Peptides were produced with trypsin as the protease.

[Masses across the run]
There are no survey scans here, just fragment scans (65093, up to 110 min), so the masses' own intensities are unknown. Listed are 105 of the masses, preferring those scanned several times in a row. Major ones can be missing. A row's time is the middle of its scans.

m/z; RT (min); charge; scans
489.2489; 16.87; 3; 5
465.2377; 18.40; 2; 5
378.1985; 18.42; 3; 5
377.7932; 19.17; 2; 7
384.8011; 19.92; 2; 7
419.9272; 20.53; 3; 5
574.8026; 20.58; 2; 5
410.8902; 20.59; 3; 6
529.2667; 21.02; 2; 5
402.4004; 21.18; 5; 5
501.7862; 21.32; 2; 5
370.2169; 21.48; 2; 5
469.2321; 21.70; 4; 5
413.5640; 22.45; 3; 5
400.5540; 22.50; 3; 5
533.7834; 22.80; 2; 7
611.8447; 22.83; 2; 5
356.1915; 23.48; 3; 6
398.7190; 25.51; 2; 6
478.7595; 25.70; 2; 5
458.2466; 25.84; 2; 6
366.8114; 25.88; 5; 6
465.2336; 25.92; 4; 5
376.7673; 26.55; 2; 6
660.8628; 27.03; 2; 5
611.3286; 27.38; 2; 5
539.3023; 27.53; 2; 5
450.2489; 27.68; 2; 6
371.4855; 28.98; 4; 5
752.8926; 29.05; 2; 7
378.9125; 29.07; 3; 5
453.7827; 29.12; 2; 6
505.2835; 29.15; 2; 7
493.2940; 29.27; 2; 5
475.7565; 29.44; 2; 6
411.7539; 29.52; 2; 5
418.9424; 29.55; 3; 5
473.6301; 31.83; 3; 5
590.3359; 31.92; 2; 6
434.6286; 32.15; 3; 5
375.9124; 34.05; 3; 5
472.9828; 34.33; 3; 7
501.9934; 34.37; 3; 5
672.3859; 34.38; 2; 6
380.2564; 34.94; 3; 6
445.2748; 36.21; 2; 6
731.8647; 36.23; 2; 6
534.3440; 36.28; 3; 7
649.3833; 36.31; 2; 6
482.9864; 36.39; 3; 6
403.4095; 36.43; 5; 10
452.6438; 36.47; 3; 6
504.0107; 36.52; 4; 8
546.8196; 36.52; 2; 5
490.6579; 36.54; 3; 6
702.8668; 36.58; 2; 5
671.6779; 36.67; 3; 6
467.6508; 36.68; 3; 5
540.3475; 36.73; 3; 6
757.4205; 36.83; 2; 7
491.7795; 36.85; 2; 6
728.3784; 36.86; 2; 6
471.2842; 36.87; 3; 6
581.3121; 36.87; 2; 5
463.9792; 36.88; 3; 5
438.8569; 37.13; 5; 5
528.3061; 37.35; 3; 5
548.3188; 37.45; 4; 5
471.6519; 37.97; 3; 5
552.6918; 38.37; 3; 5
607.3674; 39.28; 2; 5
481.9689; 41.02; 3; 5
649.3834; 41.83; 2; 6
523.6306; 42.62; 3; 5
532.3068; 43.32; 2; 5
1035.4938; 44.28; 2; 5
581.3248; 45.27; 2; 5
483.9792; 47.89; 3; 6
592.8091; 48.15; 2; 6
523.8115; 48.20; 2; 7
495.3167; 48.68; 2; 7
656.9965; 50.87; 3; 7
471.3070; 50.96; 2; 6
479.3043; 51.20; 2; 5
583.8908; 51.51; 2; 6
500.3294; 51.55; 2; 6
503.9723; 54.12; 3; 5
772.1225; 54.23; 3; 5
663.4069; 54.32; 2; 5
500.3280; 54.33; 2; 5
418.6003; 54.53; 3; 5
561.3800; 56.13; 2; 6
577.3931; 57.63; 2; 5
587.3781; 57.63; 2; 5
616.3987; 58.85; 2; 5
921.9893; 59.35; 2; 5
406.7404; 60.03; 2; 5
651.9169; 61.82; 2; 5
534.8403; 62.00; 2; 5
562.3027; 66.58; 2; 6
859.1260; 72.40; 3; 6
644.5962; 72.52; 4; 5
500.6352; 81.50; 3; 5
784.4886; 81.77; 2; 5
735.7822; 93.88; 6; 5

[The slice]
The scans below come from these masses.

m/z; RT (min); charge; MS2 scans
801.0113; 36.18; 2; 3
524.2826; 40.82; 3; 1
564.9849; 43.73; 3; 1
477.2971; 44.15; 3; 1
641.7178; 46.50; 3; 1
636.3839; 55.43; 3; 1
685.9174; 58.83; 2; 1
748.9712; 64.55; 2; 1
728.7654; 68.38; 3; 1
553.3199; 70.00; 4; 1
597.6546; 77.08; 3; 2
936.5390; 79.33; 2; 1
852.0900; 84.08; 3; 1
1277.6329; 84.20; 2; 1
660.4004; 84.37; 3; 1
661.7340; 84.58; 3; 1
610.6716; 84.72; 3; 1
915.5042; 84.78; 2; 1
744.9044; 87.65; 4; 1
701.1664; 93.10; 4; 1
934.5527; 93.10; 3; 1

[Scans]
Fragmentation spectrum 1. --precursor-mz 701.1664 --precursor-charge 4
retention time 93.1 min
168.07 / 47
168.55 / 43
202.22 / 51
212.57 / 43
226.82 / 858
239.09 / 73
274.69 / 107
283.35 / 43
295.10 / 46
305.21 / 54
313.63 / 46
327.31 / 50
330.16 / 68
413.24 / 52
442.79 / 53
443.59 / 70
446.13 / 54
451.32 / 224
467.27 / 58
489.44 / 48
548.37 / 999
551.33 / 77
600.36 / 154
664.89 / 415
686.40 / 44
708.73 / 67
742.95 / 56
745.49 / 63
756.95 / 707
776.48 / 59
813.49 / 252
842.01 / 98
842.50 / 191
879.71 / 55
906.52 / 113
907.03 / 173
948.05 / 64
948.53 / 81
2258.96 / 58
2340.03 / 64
Assignment: (+304.21)-FK(+304.21)ESVEAILGETLDLPK(+304.21)
Chance of being right: 0.99
Annotation: [(451.32, "y1"), (548.37, "y2"), (274.69, "y2++"), (776.48, "y4"), (442.79, "b2++"), (600.36, "b5++"), (664.89, "b6++"), (756.95, "b8++"), (813.49, "b9++"), (842.01, "b10++"), (906.52, "b11++"), (948.05, "b12-H2O++"), (948.53, "b12-NH3++"), (330.16, "int(TLD)"), (413.24, "int(VEAI)"), (305.21, "cleaved tag"), (842.50, "b10++ isotope"), (907.03, "b11++ isotope")]

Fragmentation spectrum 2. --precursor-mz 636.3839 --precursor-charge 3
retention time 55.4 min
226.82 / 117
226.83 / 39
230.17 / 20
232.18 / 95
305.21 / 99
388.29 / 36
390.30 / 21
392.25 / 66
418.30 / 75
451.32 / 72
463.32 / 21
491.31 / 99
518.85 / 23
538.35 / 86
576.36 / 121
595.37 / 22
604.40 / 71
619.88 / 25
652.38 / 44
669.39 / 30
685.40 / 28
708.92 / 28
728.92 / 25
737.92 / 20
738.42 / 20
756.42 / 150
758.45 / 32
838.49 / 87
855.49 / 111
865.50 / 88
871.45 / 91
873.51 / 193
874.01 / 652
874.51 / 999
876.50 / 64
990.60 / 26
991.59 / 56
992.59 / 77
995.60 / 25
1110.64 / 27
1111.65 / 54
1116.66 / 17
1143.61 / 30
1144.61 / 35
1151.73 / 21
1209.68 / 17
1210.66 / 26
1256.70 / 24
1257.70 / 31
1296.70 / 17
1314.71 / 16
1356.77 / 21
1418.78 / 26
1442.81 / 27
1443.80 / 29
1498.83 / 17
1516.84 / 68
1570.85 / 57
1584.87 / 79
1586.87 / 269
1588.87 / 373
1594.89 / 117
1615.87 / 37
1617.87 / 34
Assignment: (+304.21)-SVIK(+304.21)DSMSK(+304.21)
Chance of being right: 0.99
Annotation: [(451.32, "y1"), (538.35, "y2"), (669.39, "y3"), (756.42, "y4"), (871.45, "y5"), (652.38, "y6++"), (708.92, "y7++"), (758.45, "y8++"), (392.25, "b1"), (491.31, "b2"), (604.40, "b3"), (518.85, "b4++"), (1151.73, "b5"), (576.36, "b5++"), (619.88, "b6++"), (685.40, "b7++"), (728.92, "b8++"), (738.42, "y4-H2O"), (463.32, "a2"), (305.21, "cleaved tag")]

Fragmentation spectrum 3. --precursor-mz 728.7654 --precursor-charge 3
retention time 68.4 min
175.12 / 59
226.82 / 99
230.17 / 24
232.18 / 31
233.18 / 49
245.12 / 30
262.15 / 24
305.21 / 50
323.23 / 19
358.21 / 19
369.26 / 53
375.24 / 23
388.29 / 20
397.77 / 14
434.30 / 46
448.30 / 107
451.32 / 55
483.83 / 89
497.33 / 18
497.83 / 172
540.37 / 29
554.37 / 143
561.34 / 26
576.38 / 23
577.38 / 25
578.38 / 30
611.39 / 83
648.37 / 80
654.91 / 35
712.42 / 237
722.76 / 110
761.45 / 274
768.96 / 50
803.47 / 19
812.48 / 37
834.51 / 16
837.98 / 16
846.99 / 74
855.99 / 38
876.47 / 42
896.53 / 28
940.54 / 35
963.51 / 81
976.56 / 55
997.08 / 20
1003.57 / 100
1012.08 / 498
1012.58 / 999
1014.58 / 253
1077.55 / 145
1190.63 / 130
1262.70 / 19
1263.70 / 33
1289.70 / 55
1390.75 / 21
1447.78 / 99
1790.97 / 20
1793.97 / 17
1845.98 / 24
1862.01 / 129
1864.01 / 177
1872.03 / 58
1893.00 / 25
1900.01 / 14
Assignment: (+304.21)-K(+304.21)GTVLNSDISSVISR
Chance of being right: 0.99
Annotation: [(175.12, "y1"), (262.15, "y2"), (375.24, "y3"), (561.34, "y5"), (648.37, "y6"), (761.45, "y7"), (876.47, "y8"), (963.51, "y9"), (1077.55, "y10"), (1190.63, "y11"), (1289.70, "y12"), (1390.75, "y13"), (1447.78, "y14"), (369.26, "b1++"), (397.77, "b2++"), (448.30, "b3++"), (497.83, "b4++"), (554.37, "b5++"), (611.39, "b6++"), (654.91, "b7++"), (712.42, "b8++"), (768.96, "b9++"), (812.48, "b10++"), (855.99, "b11++"), (245.12, "y2-NH3"), (358.21, "y3-NH3"), (803.47, "b10-H2O++"), (846.99, "b11-H2O++"), (896.53, "b12-H2O++"), (997.08, "b14-NH3++"), (722.76, "p-H2O+++"), (305.21, "cleaved tag")]

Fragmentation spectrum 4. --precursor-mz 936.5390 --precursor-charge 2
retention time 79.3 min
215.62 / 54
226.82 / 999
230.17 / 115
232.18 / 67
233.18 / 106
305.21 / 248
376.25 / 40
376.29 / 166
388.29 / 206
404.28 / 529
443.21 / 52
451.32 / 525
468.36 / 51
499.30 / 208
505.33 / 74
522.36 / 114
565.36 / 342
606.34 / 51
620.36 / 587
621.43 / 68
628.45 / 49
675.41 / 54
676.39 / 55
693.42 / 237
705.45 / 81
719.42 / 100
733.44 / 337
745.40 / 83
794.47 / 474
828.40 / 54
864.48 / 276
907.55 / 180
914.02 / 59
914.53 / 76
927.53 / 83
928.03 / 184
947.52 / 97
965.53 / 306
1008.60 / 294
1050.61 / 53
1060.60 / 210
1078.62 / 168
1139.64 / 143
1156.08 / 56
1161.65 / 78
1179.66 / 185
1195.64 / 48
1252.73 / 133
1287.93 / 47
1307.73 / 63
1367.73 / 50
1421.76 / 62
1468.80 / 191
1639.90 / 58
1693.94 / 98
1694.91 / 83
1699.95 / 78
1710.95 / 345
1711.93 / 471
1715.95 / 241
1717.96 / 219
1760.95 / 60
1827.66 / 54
Assignment: (+304.21)-VTDLMTLTQNK(+304.21)
Chance of being right: 0.99
Annotation: [(451.32, "y1"), (565.36, "y2"), (693.42, "y3"), (794.47, "y4"), (907.55, "y5"), (1008.60, "y6"), (1139.64, "y7"), (1252.73, "y8"), (1468.80, "y10"), (404.28, "b1"), (505.33, "b2"), (620.36, "b3"), (733.44, "b4"), (864.48, "b5"), (965.53, "b6"), (1078.62, "b7"), (1179.66, "b8"), (1307.73, "b9"), (1421.76, "b10"), (675.41, "y3-H2O"), (676.39, "y3-NH3"), (947.52, "b6-H2O"), (1060.60, "b7-H2O"), (1161.65, "b8-H2O"), (376.29, "a1"), (927.53, "p-H2O++"), (928.03, "p-NH3++"), (305.21, "cleaved tag")]

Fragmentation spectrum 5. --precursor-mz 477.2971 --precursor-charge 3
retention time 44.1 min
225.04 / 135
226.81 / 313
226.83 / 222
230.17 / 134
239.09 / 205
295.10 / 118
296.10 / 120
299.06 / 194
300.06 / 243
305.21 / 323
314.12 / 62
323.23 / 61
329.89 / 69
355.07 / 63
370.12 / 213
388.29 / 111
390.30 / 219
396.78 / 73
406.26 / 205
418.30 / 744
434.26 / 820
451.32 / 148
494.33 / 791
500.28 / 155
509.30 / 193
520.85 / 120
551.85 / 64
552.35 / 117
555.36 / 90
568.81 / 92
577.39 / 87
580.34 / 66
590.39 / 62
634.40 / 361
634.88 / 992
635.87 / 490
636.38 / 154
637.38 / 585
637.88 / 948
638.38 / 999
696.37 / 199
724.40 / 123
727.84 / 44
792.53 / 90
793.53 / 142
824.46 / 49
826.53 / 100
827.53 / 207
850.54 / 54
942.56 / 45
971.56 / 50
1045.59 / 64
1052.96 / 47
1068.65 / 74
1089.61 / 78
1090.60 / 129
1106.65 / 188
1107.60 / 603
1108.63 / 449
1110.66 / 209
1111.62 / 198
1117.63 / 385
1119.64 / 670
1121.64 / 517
Assignment: (+304.21)-GFAGSVK(+304.21)R
Chance of being right: 0.90
Annotation: [(793.53, "y4"), (850.54, "y5"), (1068.65, "y7"), (509.30, "b2"), (580.34, "b3"), (724.40, "b5"), (590.39, "y2-NH3"), (552.35, "a3"), (305.21, "cleaved tag")]

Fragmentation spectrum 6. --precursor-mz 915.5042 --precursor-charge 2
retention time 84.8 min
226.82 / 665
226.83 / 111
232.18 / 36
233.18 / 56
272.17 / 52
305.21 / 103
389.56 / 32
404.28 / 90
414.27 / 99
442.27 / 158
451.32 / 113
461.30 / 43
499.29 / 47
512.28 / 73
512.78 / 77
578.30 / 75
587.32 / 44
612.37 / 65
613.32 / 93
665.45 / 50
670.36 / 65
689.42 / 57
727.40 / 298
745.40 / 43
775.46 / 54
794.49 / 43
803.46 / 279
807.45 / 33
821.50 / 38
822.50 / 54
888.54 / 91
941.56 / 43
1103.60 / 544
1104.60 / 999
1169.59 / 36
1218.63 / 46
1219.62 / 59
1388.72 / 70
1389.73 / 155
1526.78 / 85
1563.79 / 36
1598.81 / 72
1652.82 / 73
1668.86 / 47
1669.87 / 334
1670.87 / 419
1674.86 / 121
Assignment: (+304.21)-HGLDPAQMALAFVR
Chance of being right: 0.90
Annotation: [(807.45, "y7"), (1103.60, "y10"), (1218.63, "y11"), (1388.72, "y13"), (442.27, "b1"), (499.29, "b2"), (612.37, "b3"), (727.40, "b4"), (512.28, "b7++"), (613.32, "b9++"), (414.27, "a1"), (305.21, "cleaved tag"), (512.78, "b7++ isotope")]

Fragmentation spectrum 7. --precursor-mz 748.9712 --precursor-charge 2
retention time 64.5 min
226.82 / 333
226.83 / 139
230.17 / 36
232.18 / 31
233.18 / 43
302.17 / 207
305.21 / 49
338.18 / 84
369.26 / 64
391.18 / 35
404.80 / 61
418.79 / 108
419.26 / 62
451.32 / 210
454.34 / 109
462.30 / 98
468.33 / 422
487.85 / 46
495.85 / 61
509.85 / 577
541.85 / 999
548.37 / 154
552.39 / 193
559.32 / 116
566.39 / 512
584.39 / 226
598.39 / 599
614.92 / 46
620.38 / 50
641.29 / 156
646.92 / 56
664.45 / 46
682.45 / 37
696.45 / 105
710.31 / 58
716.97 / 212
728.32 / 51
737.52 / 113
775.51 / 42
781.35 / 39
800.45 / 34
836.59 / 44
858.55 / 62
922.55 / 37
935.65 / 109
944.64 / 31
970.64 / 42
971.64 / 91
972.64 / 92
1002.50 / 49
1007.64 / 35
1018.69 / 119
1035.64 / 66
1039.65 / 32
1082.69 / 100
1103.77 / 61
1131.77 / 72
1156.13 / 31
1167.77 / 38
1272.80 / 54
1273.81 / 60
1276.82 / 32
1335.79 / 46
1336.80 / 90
Assignment: (+304.21)-K(+304.21)VVM(+15.99)IPVS
Chance of being right: 0.99
Annotation: [(302.17, "y3"), (737.52, "b1"), (836.59, "b2"), (935.65, "b3"), (1082.69, "b4"), (541.85, "b4++"), (598.39, "b5++"), (646.92, "b6++"), (696.45, "b7++"), (1018.69, "b4-CH4SO"), (1131.77, "b5-CH4SO"), (716.97, "p-CH4SO++"), (305.21, "cleaved tag")]

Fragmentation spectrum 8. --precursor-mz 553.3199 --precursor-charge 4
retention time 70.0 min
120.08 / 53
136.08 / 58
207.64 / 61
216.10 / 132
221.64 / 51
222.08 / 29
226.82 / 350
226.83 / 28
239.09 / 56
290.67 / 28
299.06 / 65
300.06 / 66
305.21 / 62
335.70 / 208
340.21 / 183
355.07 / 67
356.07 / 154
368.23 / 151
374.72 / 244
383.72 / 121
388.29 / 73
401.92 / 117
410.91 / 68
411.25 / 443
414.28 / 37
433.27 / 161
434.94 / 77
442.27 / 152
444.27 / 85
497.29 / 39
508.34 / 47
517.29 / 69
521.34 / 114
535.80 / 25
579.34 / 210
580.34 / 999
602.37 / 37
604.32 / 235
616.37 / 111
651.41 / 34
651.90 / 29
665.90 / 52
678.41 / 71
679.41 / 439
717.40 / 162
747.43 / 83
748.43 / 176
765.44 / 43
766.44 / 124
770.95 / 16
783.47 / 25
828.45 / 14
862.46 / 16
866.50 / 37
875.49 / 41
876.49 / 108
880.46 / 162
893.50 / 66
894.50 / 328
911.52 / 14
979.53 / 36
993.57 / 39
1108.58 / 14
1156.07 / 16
Assignment: (+304.21)-HLDK(+304.21)EVYLSGWVR
Chance of being right: 0.99
Annotation: [(517.29, "y4"), (604.32, "y5"), (717.40, "y6"), (880.46, "y7"), (979.53, "y8"), (1108.58, "y9"), (770.95, "y10++"), (828.45, "y11++"), (442.27, "b1"), (221.64, "b1++"), (335.70, "b3++"), (368.23, "b4+++"), (616.37, "b5++"), (411.25, "b5+++"), (665.90, "b6++"), (444.27, "b6+++"), (747.43, "b7++"), (862.46, "y7-H2O"), (876.49, "y12-NH3++"), (414.28, "a1"), (136.08, "imm. Y"), (305.21, "cleaved tag")]

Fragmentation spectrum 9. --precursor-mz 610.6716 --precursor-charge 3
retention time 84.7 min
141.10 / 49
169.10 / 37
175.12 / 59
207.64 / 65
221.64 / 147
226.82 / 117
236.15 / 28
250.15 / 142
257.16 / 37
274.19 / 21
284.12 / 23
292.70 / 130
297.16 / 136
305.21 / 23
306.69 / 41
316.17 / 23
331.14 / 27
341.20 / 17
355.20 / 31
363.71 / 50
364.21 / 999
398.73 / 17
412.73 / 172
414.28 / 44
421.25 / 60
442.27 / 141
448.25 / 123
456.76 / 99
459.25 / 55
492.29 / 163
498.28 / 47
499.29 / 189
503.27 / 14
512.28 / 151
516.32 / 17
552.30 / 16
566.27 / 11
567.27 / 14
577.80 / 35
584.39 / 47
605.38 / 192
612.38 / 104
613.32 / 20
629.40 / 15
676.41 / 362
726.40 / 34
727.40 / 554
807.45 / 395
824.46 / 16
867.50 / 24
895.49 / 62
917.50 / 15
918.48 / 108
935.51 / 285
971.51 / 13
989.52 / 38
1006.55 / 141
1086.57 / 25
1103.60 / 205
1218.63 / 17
Same neutral mass as scan 6, in a different charge state and at about the same time. The peaks in common include that scan's b2, b3, b4, b7++, b9++, y7, y10 and y11.
Assignment: (+304.21)-HGLDPAQMALAFVR
Chance of being right: 0.99
Annotation: [(175.12, "y1"), (274.19, "y2"), (421.25, "y3"), (492.29, "y4"), (605.38, "y5"), (676.41, "y6"), (807.45, "y7"), (935.51, "y8"), (1006.55, "y9"), (1103.60, "y10"), (552.30, "y10++"), (1218.63, "y11"), (442.27, "b1"), (221.64, "b1++"), (499.29, "b2"), (250.15, "b2++"), (612.38, "b3"), (306.69, "b3++"), (727.40, "b4"), (364.21, "b4++"), (824.46, "b5"), (412.73, "b5++"), (895.49, "b6"), (448.25, "b6++"), (512.28, "b7++"), (577.80, "b8++"), (613.32, "b9++"), (257.16, "y2-NH3"), (918.48, "y8-NH3"), (989.52, "y9-NH3"), (1086.57, "y10-NH3"), (355.20, "b4-H2O++"), (503.27, "b7-H2O++"), (414.28, "a1"), (584.39, "a3"), (867.50, "a6"), (141.10, "int(PA-CO)"), (169.10, "int(PA)"), (284.12, "int(DPA)"), (297.16, "int(PAQ)"), (316.17, "int(MAL)"), (331.14, "int(AQM)"), (305.21, "cleaved tag")]

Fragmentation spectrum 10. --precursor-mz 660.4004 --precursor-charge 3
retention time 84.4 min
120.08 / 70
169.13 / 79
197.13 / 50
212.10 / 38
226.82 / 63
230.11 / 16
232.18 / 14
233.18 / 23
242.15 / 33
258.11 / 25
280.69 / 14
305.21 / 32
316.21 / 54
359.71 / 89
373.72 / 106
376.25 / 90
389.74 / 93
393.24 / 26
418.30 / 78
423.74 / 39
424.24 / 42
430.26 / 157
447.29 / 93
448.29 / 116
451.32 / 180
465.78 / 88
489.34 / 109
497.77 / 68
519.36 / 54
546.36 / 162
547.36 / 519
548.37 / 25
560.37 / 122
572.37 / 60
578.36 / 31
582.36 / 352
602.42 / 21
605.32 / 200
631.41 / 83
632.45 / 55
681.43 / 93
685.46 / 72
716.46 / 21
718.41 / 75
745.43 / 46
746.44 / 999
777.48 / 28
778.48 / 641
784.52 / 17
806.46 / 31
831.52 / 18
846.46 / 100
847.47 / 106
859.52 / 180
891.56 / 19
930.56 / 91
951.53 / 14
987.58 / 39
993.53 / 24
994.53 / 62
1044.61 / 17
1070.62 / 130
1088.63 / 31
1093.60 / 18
Assignment: (+304.21)-IAAADIAGTLPVMK(+304.21)
Chance of being right: 0.99
Annotation: [(451.32, "y1"), (582.36, "y2"), (681.43, "y3"), (778.48, "y4"), (389.74, "y4++"), (891.56, "y5"), (418.30, "b1"), (489.34, "b2"), (560.37, "b3"), (631.41, "b4"), (746.44, "b5"), (859.52, "b6"), (930.56, "b7"), (987.58, "b8"), (1088.63, "b9"), (1070.62, "b9-H2O"), (831.52, "a6"), (169.13, "int(PV-CO)"), (197.13, "int(PV)"), (212.10, "int(AGT-H2O)"), (230.11, "int(AGT)"), (242.15, "int(IAG)"), (258.11, "int(AAD)"), (305.21, "cleaved tag")]

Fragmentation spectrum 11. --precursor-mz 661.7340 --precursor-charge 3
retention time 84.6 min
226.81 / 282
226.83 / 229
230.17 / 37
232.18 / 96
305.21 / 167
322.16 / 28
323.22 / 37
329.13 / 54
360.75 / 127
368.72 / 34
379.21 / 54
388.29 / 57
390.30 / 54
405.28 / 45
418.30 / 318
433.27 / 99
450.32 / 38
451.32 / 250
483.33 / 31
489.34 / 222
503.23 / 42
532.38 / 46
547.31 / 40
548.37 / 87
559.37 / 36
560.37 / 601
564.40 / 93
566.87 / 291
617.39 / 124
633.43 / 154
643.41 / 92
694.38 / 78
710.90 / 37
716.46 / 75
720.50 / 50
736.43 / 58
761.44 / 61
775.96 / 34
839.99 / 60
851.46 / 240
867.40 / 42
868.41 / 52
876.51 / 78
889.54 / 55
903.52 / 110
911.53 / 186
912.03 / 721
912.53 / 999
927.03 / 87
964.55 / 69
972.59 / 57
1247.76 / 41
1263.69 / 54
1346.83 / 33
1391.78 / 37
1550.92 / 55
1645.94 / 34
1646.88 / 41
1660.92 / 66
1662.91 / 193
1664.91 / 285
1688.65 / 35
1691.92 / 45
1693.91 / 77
Assignment: (+304.21)-QGFVDLLADRLK(+304.21)
Chance of being right: 0.99
Annotation: [(451.32, "y1"), (564.40, "y2"), (720.50, "y3"), (360.75, "y3++"), (566.87, "y7++"), (1247.76, "y8"), (1346.83, "y9"), (1550.92, "y11"), (775.96, "y11++"), (433.27, "b1"), (736.43, "b4"), (851.46, "b5"), (964.55, "b6"), (1263.69, "b9"), (889.54, "y5-NH3"), (405.28, "a1"), (305.21, "cleaved tag")]

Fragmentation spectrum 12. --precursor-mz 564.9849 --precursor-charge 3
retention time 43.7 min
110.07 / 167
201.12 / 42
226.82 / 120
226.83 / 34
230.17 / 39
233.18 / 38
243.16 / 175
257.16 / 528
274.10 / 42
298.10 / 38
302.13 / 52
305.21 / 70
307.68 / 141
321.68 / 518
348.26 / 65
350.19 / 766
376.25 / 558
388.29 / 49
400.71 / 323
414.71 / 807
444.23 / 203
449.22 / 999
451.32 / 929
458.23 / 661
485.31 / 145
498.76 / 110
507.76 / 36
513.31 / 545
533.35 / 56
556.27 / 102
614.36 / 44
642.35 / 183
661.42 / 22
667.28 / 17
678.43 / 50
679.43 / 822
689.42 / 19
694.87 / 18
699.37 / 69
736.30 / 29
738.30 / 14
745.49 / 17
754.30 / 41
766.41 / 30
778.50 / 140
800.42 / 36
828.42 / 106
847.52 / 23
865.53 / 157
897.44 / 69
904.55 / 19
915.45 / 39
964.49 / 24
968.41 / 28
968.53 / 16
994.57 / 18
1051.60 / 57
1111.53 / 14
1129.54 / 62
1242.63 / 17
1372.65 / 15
Assignment: (+304.21)-AHEGESVDIK(+304.21)
Chance of being right: 0.99
Annotation: [(451.32, "y1"), (679.43, "y3"), (778.50, "y4"), (865.53, "y5"), (994.57, "y6"), (1051.60, "y7"), (376.25, "b1"), (513.31, "b2"), (257.16, "b2++"), (642.35, "b3"), (321.68, "b3++"), (699.37, "b4"), (350.19, "b4++"), (828.42, "b5"), (414.71, "b5++"), (915.45, "b6"), (458.23, "b6++"), (507.76, "b7++"), (1129.54, "b8"), (1242.63, "b9"), (661.42, "y3-H2O"), (847.52, "y5-H2O"), (897.44, "b6-H2O"), (449.22, "b6-H2O++"), (498.76, "b7-H2O++"), (1111.53, "b8-H2O"), (556.27, "b8-H2O++"), (348.26, "a1"), (485.31, "a2"), (614.36, "a3"), (800.42, "a5"), (274.10, "int(GES)"), (302.13, "int(SVD)"), (110.07, "imm. H"), (305.21, "cleaved tag")]

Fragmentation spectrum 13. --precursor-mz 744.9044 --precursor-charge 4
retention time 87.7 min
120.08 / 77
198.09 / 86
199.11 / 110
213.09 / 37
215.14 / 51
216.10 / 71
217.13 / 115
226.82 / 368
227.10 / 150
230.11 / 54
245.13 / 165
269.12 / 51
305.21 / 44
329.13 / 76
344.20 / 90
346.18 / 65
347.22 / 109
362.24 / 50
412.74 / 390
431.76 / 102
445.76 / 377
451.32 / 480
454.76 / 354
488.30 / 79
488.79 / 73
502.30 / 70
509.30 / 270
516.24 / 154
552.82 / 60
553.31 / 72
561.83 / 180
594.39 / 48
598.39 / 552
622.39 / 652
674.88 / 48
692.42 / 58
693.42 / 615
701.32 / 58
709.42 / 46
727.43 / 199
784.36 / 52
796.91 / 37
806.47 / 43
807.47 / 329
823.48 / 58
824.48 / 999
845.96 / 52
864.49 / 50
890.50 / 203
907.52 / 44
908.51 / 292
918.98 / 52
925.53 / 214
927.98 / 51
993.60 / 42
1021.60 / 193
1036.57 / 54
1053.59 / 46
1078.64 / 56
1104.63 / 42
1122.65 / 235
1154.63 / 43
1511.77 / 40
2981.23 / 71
Assignment: (+304.21)-GFIANTLTPFVGDANTQTPEFK(+304.21)
Chance of being right: 0.99
Annotation: [(451.32, "y1"), (598.39, "y2"), (727.43, "y3"), (824.48, "y4"), (412.74, "y4++"), (925.53, "y5"), (1053.59, "y6"), (1154.63, "y7"), (1511.77, "y11"), (927.98, "y14++"), (362.24, "b1"), (509.30, "b2"), (622.39, "b3"), (693.42, "b4"), (807.47, "b5"), (908.51, "b6"), (1021.60, "b7"), (1122.65, "b8"), (709.42, "y3-H2O"), (806.47, "y4-H2O"), (907.52, "y5-H2O"), (1036.57, "y6-NH3"), (796.91, "y12-H2O++"), (918.98, "y14-H2O++"), (890.50, "b6-H2O"), (1104.63, "b8-H2O"), (594.39, "a3"), (993.60, "a7"), (198.09, "int(NT-H2O)"), (199.11, "int(TP)"), (215.14, "int(TL)"), (216.10, "int(NT)"), (217.13, "int(PF-CO)"), (227.10, "int(PE)"), (230.11, "int(TQ)"), (245.13, "int(PF)"), (344.20, "int(PFV)"), (346.18, "int(TPF)"), (516.24, "int(PFVGD)"), (120.08, "imm. F"), (305.21, "cleaved tag")]

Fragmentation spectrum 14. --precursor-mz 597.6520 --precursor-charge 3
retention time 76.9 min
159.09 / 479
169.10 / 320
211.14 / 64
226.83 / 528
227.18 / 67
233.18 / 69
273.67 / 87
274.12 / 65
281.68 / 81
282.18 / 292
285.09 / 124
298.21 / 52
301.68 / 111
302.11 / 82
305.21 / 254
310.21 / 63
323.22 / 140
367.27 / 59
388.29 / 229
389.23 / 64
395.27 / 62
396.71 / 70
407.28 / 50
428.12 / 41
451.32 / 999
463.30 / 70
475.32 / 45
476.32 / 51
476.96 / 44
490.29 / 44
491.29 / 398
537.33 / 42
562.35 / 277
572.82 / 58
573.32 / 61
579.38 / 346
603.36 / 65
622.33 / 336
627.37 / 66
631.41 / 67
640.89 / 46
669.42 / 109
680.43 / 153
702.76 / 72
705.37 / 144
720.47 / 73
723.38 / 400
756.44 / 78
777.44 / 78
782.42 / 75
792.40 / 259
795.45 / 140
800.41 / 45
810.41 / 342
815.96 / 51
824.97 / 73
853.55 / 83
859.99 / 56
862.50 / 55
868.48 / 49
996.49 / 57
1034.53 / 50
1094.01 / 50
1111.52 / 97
Assignment: (+304.21)-WMTSWDTQK(+304.21)
Chance of being right: 0.99
Annotation: [(451.32, "y1"), (579.38, "y2"), (680.43, "y3"), (795.45, "y4"), (491.29, "b1"), (622.33, "b2"), (723.38, "b3"), (810.41, "b4"), (996.49, "b5"), (1111.52, "b6"), (562.35, "y2-NH3"), (281.68, "y2-NH3++"), (777.44, "y4-H2O"), (389.23, "y4-H2O++"), (705.37, "b3-H2O"), (792.40, "b4-H2O"), (463.30, "a1"), (274.12, "int(SW)"), (302.11, "int(WD)"), (159.09, "imm. W"), (305.21, "cleaved tag")]

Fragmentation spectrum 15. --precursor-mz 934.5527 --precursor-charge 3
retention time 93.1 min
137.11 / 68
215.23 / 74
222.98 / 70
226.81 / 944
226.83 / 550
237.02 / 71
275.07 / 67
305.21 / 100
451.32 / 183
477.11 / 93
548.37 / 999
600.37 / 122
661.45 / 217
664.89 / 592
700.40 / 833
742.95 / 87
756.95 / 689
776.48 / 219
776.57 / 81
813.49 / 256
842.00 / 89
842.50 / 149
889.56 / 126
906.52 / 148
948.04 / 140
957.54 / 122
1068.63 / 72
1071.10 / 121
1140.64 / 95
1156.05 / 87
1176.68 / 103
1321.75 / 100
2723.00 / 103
The same neutral mass as scan 1, at another charge and at about the same time. The peaks in common include scan 1's b6++, b8++, b9++, b10++, b11++, y1, y2 and y4.
Assignment: (+304.21)-FK(+304.21)ESVEAILGETLDLPK(+304.21)
Chance of being right: 0.99
Annotation: [(451.32, "y1"), (548.37, "y2"), (661.45, "y3"), (776.48, "y4"), (889.56, "y5"), (1176.68, "y8"), (600.37, "b5++"), (664.89, "b6++"), (700.40, "b7++"), (756.95, "b8++"), (813.49, "b9++"), (842.00, "b10++"), (906.52, "b11++"), (1071.10, "b14++"), (948.04, "b12-H2O++"), (305.21, "cleaved tag"), (842.50, "b10++ isotope")]

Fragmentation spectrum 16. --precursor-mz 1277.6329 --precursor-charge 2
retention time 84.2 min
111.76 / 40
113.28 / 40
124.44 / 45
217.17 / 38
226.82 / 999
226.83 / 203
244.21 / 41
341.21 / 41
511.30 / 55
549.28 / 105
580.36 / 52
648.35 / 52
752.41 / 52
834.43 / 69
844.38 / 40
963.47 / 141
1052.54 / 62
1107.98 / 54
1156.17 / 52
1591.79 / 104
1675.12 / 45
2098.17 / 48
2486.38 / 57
Assignment: (+304.21)-EDVWEPDLDVNWGDEK(+304.21)
Chance of being right: 0.90
Annotation: [(580.36, "y2"), (752.41, "y4"), (1591.79, "y11"), (549.28, "b2"), (648.35, "b3"), (834.43, "b4"), (963.47, "b5")]

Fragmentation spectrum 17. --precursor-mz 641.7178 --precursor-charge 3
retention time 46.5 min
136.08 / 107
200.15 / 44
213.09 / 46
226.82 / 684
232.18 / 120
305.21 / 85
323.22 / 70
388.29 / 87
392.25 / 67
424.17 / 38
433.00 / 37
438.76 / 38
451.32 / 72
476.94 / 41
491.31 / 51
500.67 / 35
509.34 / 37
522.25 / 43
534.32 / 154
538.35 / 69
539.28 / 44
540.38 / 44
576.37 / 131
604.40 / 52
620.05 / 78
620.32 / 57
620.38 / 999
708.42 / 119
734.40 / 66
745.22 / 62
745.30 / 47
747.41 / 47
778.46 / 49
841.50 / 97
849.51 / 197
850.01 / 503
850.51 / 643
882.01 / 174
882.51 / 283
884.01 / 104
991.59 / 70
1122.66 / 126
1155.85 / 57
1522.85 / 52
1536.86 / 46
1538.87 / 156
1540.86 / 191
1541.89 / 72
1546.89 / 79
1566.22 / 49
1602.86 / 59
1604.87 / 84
Compared with scan 2, the neutral mass is about 16.00 Da heavier. Shared peaks include scan 2's b1, b2, b3, b5++, y1 and y2.
Assignment: (+304.21)-SVIK(+304.21)DSM(+15.99)SK(+304.21)
Chance of being right: 0.90
Annotation: [(451.32, "y1"), (538.35, "y2"), (392.25, "b1"), (491.31, "b2"), (604.40, "b3"), (576.37, "b5++"), (708.42, "y4-CH4SO"), (620.38, "p-CH4SO+++"), (305.21, "cleaved tag")]

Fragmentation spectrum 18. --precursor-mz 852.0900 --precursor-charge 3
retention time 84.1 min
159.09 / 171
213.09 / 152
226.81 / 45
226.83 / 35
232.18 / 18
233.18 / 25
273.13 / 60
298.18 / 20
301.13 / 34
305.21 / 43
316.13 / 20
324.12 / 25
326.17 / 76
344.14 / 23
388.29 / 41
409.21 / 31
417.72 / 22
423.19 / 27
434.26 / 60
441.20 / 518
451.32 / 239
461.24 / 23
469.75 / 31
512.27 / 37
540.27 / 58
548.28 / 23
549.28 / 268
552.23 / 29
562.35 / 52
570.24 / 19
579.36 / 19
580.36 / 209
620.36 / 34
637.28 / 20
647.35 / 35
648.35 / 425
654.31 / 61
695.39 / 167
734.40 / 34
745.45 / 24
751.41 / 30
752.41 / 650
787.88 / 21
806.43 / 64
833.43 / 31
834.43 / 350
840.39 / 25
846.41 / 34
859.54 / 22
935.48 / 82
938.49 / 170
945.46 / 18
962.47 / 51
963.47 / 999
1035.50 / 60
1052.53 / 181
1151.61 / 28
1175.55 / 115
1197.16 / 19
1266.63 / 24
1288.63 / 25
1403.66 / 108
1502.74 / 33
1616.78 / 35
Same neutral mass as scan 16, in a different charge state and at about the same time. Recurring here: that scan's b2, b3, b4, b5, y2 and y4.
Assignment: (+304.21)-EDVWEPDLDVNWGDEK(+304.21)
Chance of being right: 0.99
Annotation: [(451.32, "y1"), (580.36, "y2"), (695.39, "y3"), (752.41, "y4"), (938.49, "y5"), (469.75, "y5++"), (1052.53, "y6"), (1151.61, "y7"), (1266.63, "y8"), (434.26, "b1"), (549.28, "b2"), (648.35, "b3"), (834.43, "b4"), (963.47, "b5"), (1175.55, "b7"), (1288.63, "b8"), (1403.66, "b9"), (1502.74, "b10"), (1616.78, "b11"), (562.35, "y2-H2O"), (734.40, "y4-H2O"), (461.24, "y5-NH3++"), (1035.50, "y6-NH3"), (787.88, "y11-NH3++"), (945.46, "b5-H2O"), (620.36, "a3"), (806.43, "a4"), (935.48, "a5"), (846.41, "p-NH3+++"), (213.09, "int(PD)"), (273.13, "int(NW-CO)"), (301.13, "int(NW)"), (316.13, "int(WE)"), (326.17, "int(PDL)"), (344.14, "int(DLD)"), (441.20, "int(PDLD)"), (540.27, "int(PDLDV)"), (654.31, "int(PDLDVN)"), (159.09, "imm. W"), (305.21, "cleaved tag")]

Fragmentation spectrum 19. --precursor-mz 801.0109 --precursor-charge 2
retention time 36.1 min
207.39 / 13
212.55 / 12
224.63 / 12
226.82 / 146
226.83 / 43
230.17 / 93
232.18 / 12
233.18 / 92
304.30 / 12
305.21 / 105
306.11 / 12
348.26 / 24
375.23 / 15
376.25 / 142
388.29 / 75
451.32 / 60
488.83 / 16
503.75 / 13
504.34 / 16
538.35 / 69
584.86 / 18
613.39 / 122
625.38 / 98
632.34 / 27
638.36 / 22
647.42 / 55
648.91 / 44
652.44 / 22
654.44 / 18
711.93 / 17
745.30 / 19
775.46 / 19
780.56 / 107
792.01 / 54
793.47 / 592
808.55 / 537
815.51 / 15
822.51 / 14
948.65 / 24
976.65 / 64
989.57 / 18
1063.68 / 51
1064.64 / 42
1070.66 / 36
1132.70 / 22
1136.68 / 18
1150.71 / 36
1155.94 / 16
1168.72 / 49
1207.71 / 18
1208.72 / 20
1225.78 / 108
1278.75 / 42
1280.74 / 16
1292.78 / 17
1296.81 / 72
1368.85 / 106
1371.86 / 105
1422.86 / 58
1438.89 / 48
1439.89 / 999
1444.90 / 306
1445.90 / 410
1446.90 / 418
Assignment: (+304.21)-AK(+304.21)PASSK(+304.21)
Chance of being right: 0.95
Annotation: [(451.32, "y1"), (538.35, "y2"), (625.38, "y3"), (793.47, "y5"), (1225.78, "y6"), (613.39, "y6++"), (376.25, "b1"), (808.55, "b2"), (976.65, "b4"), (488.83, "b4++"), (1063.68, "b5"), (1150.71, "b6"), (775.46, "y5-H2O"), (1132.70, "b6-H2O"), (348.26, "a1"), (780.56, "a2"), (948.65, "a4"), (792.01, "p-H2O++"), (305.21, "cleaved tag")]

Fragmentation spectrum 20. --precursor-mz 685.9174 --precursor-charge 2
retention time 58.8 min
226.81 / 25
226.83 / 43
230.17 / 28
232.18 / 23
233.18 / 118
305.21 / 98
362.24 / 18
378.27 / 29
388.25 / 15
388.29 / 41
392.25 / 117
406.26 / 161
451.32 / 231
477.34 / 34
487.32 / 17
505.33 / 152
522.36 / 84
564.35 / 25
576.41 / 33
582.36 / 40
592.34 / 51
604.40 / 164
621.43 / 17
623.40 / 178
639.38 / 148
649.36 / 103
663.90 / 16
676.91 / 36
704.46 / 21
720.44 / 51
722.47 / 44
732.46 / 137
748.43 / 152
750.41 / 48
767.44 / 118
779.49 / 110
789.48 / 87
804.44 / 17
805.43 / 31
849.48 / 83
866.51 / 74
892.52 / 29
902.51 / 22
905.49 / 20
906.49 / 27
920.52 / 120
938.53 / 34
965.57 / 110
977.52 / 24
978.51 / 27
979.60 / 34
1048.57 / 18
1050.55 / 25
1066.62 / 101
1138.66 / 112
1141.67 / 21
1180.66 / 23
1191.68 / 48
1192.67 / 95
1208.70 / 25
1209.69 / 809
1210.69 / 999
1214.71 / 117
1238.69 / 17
Assignment: (+304.21)-SLVQGMK(+304.21)
Chance of being right: 0.99
Annotation: [(451.32, "y1"), (582.36, "y2"), (639.38, "y3"), (767.44, "y4"), (866.51, "y5"), (979.60, "y6"), (392.25, "b1"), (505.33, "b2"), (604.40, "b3"), (732.46, "b4"), (789.48, "b5"), (920.52, "b6"), (564.35, "y2-H2O"), (750.41, "y4-NH3"), (849.48, "y5-NH3"), (487.32, "b2-H2O"), (902.51, "b6-H2O"), (477.34, "a2"), (576.41, "a3"), (704.46, "a4"), (892.52, "a6"), (676.91, "p-H2O++"), (305.21, "cleaved tag")]

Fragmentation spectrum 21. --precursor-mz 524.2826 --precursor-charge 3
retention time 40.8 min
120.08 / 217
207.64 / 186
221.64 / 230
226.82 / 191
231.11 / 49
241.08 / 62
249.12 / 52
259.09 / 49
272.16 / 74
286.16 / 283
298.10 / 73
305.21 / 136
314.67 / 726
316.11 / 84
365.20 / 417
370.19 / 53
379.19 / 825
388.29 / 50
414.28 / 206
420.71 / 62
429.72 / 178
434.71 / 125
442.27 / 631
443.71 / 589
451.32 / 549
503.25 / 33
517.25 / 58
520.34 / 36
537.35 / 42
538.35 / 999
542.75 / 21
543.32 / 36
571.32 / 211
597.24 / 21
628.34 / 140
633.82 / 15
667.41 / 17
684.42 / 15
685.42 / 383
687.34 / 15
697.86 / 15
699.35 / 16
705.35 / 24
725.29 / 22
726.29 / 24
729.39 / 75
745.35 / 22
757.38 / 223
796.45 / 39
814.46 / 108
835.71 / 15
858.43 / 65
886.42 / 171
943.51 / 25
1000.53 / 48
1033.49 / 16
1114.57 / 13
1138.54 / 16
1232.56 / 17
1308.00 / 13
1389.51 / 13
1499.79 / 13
Assignment: (+304.21)-HEGEEFSK(+304.21)
Chance of being right: 0.99
Annotation: [(451.32, "y1"), (538.35, "y2"), (685.42, "y3"), (814.46, "y4"), (943.51, "y5"), (1000.53, "y6"), (442.27, "b1"), (221.64, "b1++"), (571.32, "b2"), (286.16, "b2++"), (628.34, "b3"), (314.67, "b3++"), (757.38, "b4"), (379.19, "b4++"), (886.42, "b5"), (443.71, "b5++"), (1033.49, "b6"), (517.25, "b6++"), (520.34, "y2-H2O"), (667.41, "y3-H2O"), (796.45, "y4-H2O"), (370.19, "b4-H2O++"), (434.71, "b5-H2O++"), (414.28, "a1"), (543.32, "a2"), (729.39, "a4"), (858.43, "a5"), (241.08, "int(EE-H2O)"), (259.09, "int(EE)"), (298.10, "int(EGE-H2O)"), (316.11, "int(EGE)"), (120.08, "imm. F"), (305.21, "cleaved tag")]

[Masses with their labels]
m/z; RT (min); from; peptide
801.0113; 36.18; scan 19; (+304.21)-AK(+304.21)PASSK(+304.21)
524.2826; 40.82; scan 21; (+304.21)-HEGEEFSK(+304.21)
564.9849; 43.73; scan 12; (+304.21)-AHEGESVDIK(+304.21)
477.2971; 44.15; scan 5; (+304.21)-GFAGSVK(+304.21)R
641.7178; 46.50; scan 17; (+304.21)-SVIK(+304.21)DSM(+15.99)SK(+304.21)
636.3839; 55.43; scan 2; (+304.21)-SVIK(+304.21)DSMSK(+304.21)
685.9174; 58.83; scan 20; (+304.21)-SLVQGMK(+304.21)
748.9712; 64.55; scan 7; (+304.21)-K(+304.21)VVM(+15.99)IPVS
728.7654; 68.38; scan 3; (+304.21)-K(+304.21)GTVLNSDISSVISR
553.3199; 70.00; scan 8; (+304.21)-HLDK(+304.21)EVYLSGWVR
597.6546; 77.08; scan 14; (+304.21)-WMTSWDTQK(+304.21)
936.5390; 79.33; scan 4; (+304.21)-VTDLMTLTQNK(+304.21)
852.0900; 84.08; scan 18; (+304.21)-EDVWEPDLDVNWGDEK(+304.21)
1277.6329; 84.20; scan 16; (+304.21)-EDVWEPDLDVNWGDEK(+304.21)
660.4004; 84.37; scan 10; (+304.21)-IAAADIAGTLPVMK(+304.21)
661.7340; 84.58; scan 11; (+304.21)-QGFVDLLADRLK(+304.21)
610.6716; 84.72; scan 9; (+304.21)-HGLDPAQMALAFVR
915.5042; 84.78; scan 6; (+304.21)-HGLDPAQMALAFVR
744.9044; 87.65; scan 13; (+304.21)-GFIANTLTPFVGDANTQTPEFK(+304.21)
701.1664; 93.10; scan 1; (+304.21)-FK(+304.21)ESVEAILGETLDLPK(+304.21)
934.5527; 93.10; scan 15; (+304.21)-FK(+304.21)ESVEAILGETLDLPK(+304.21)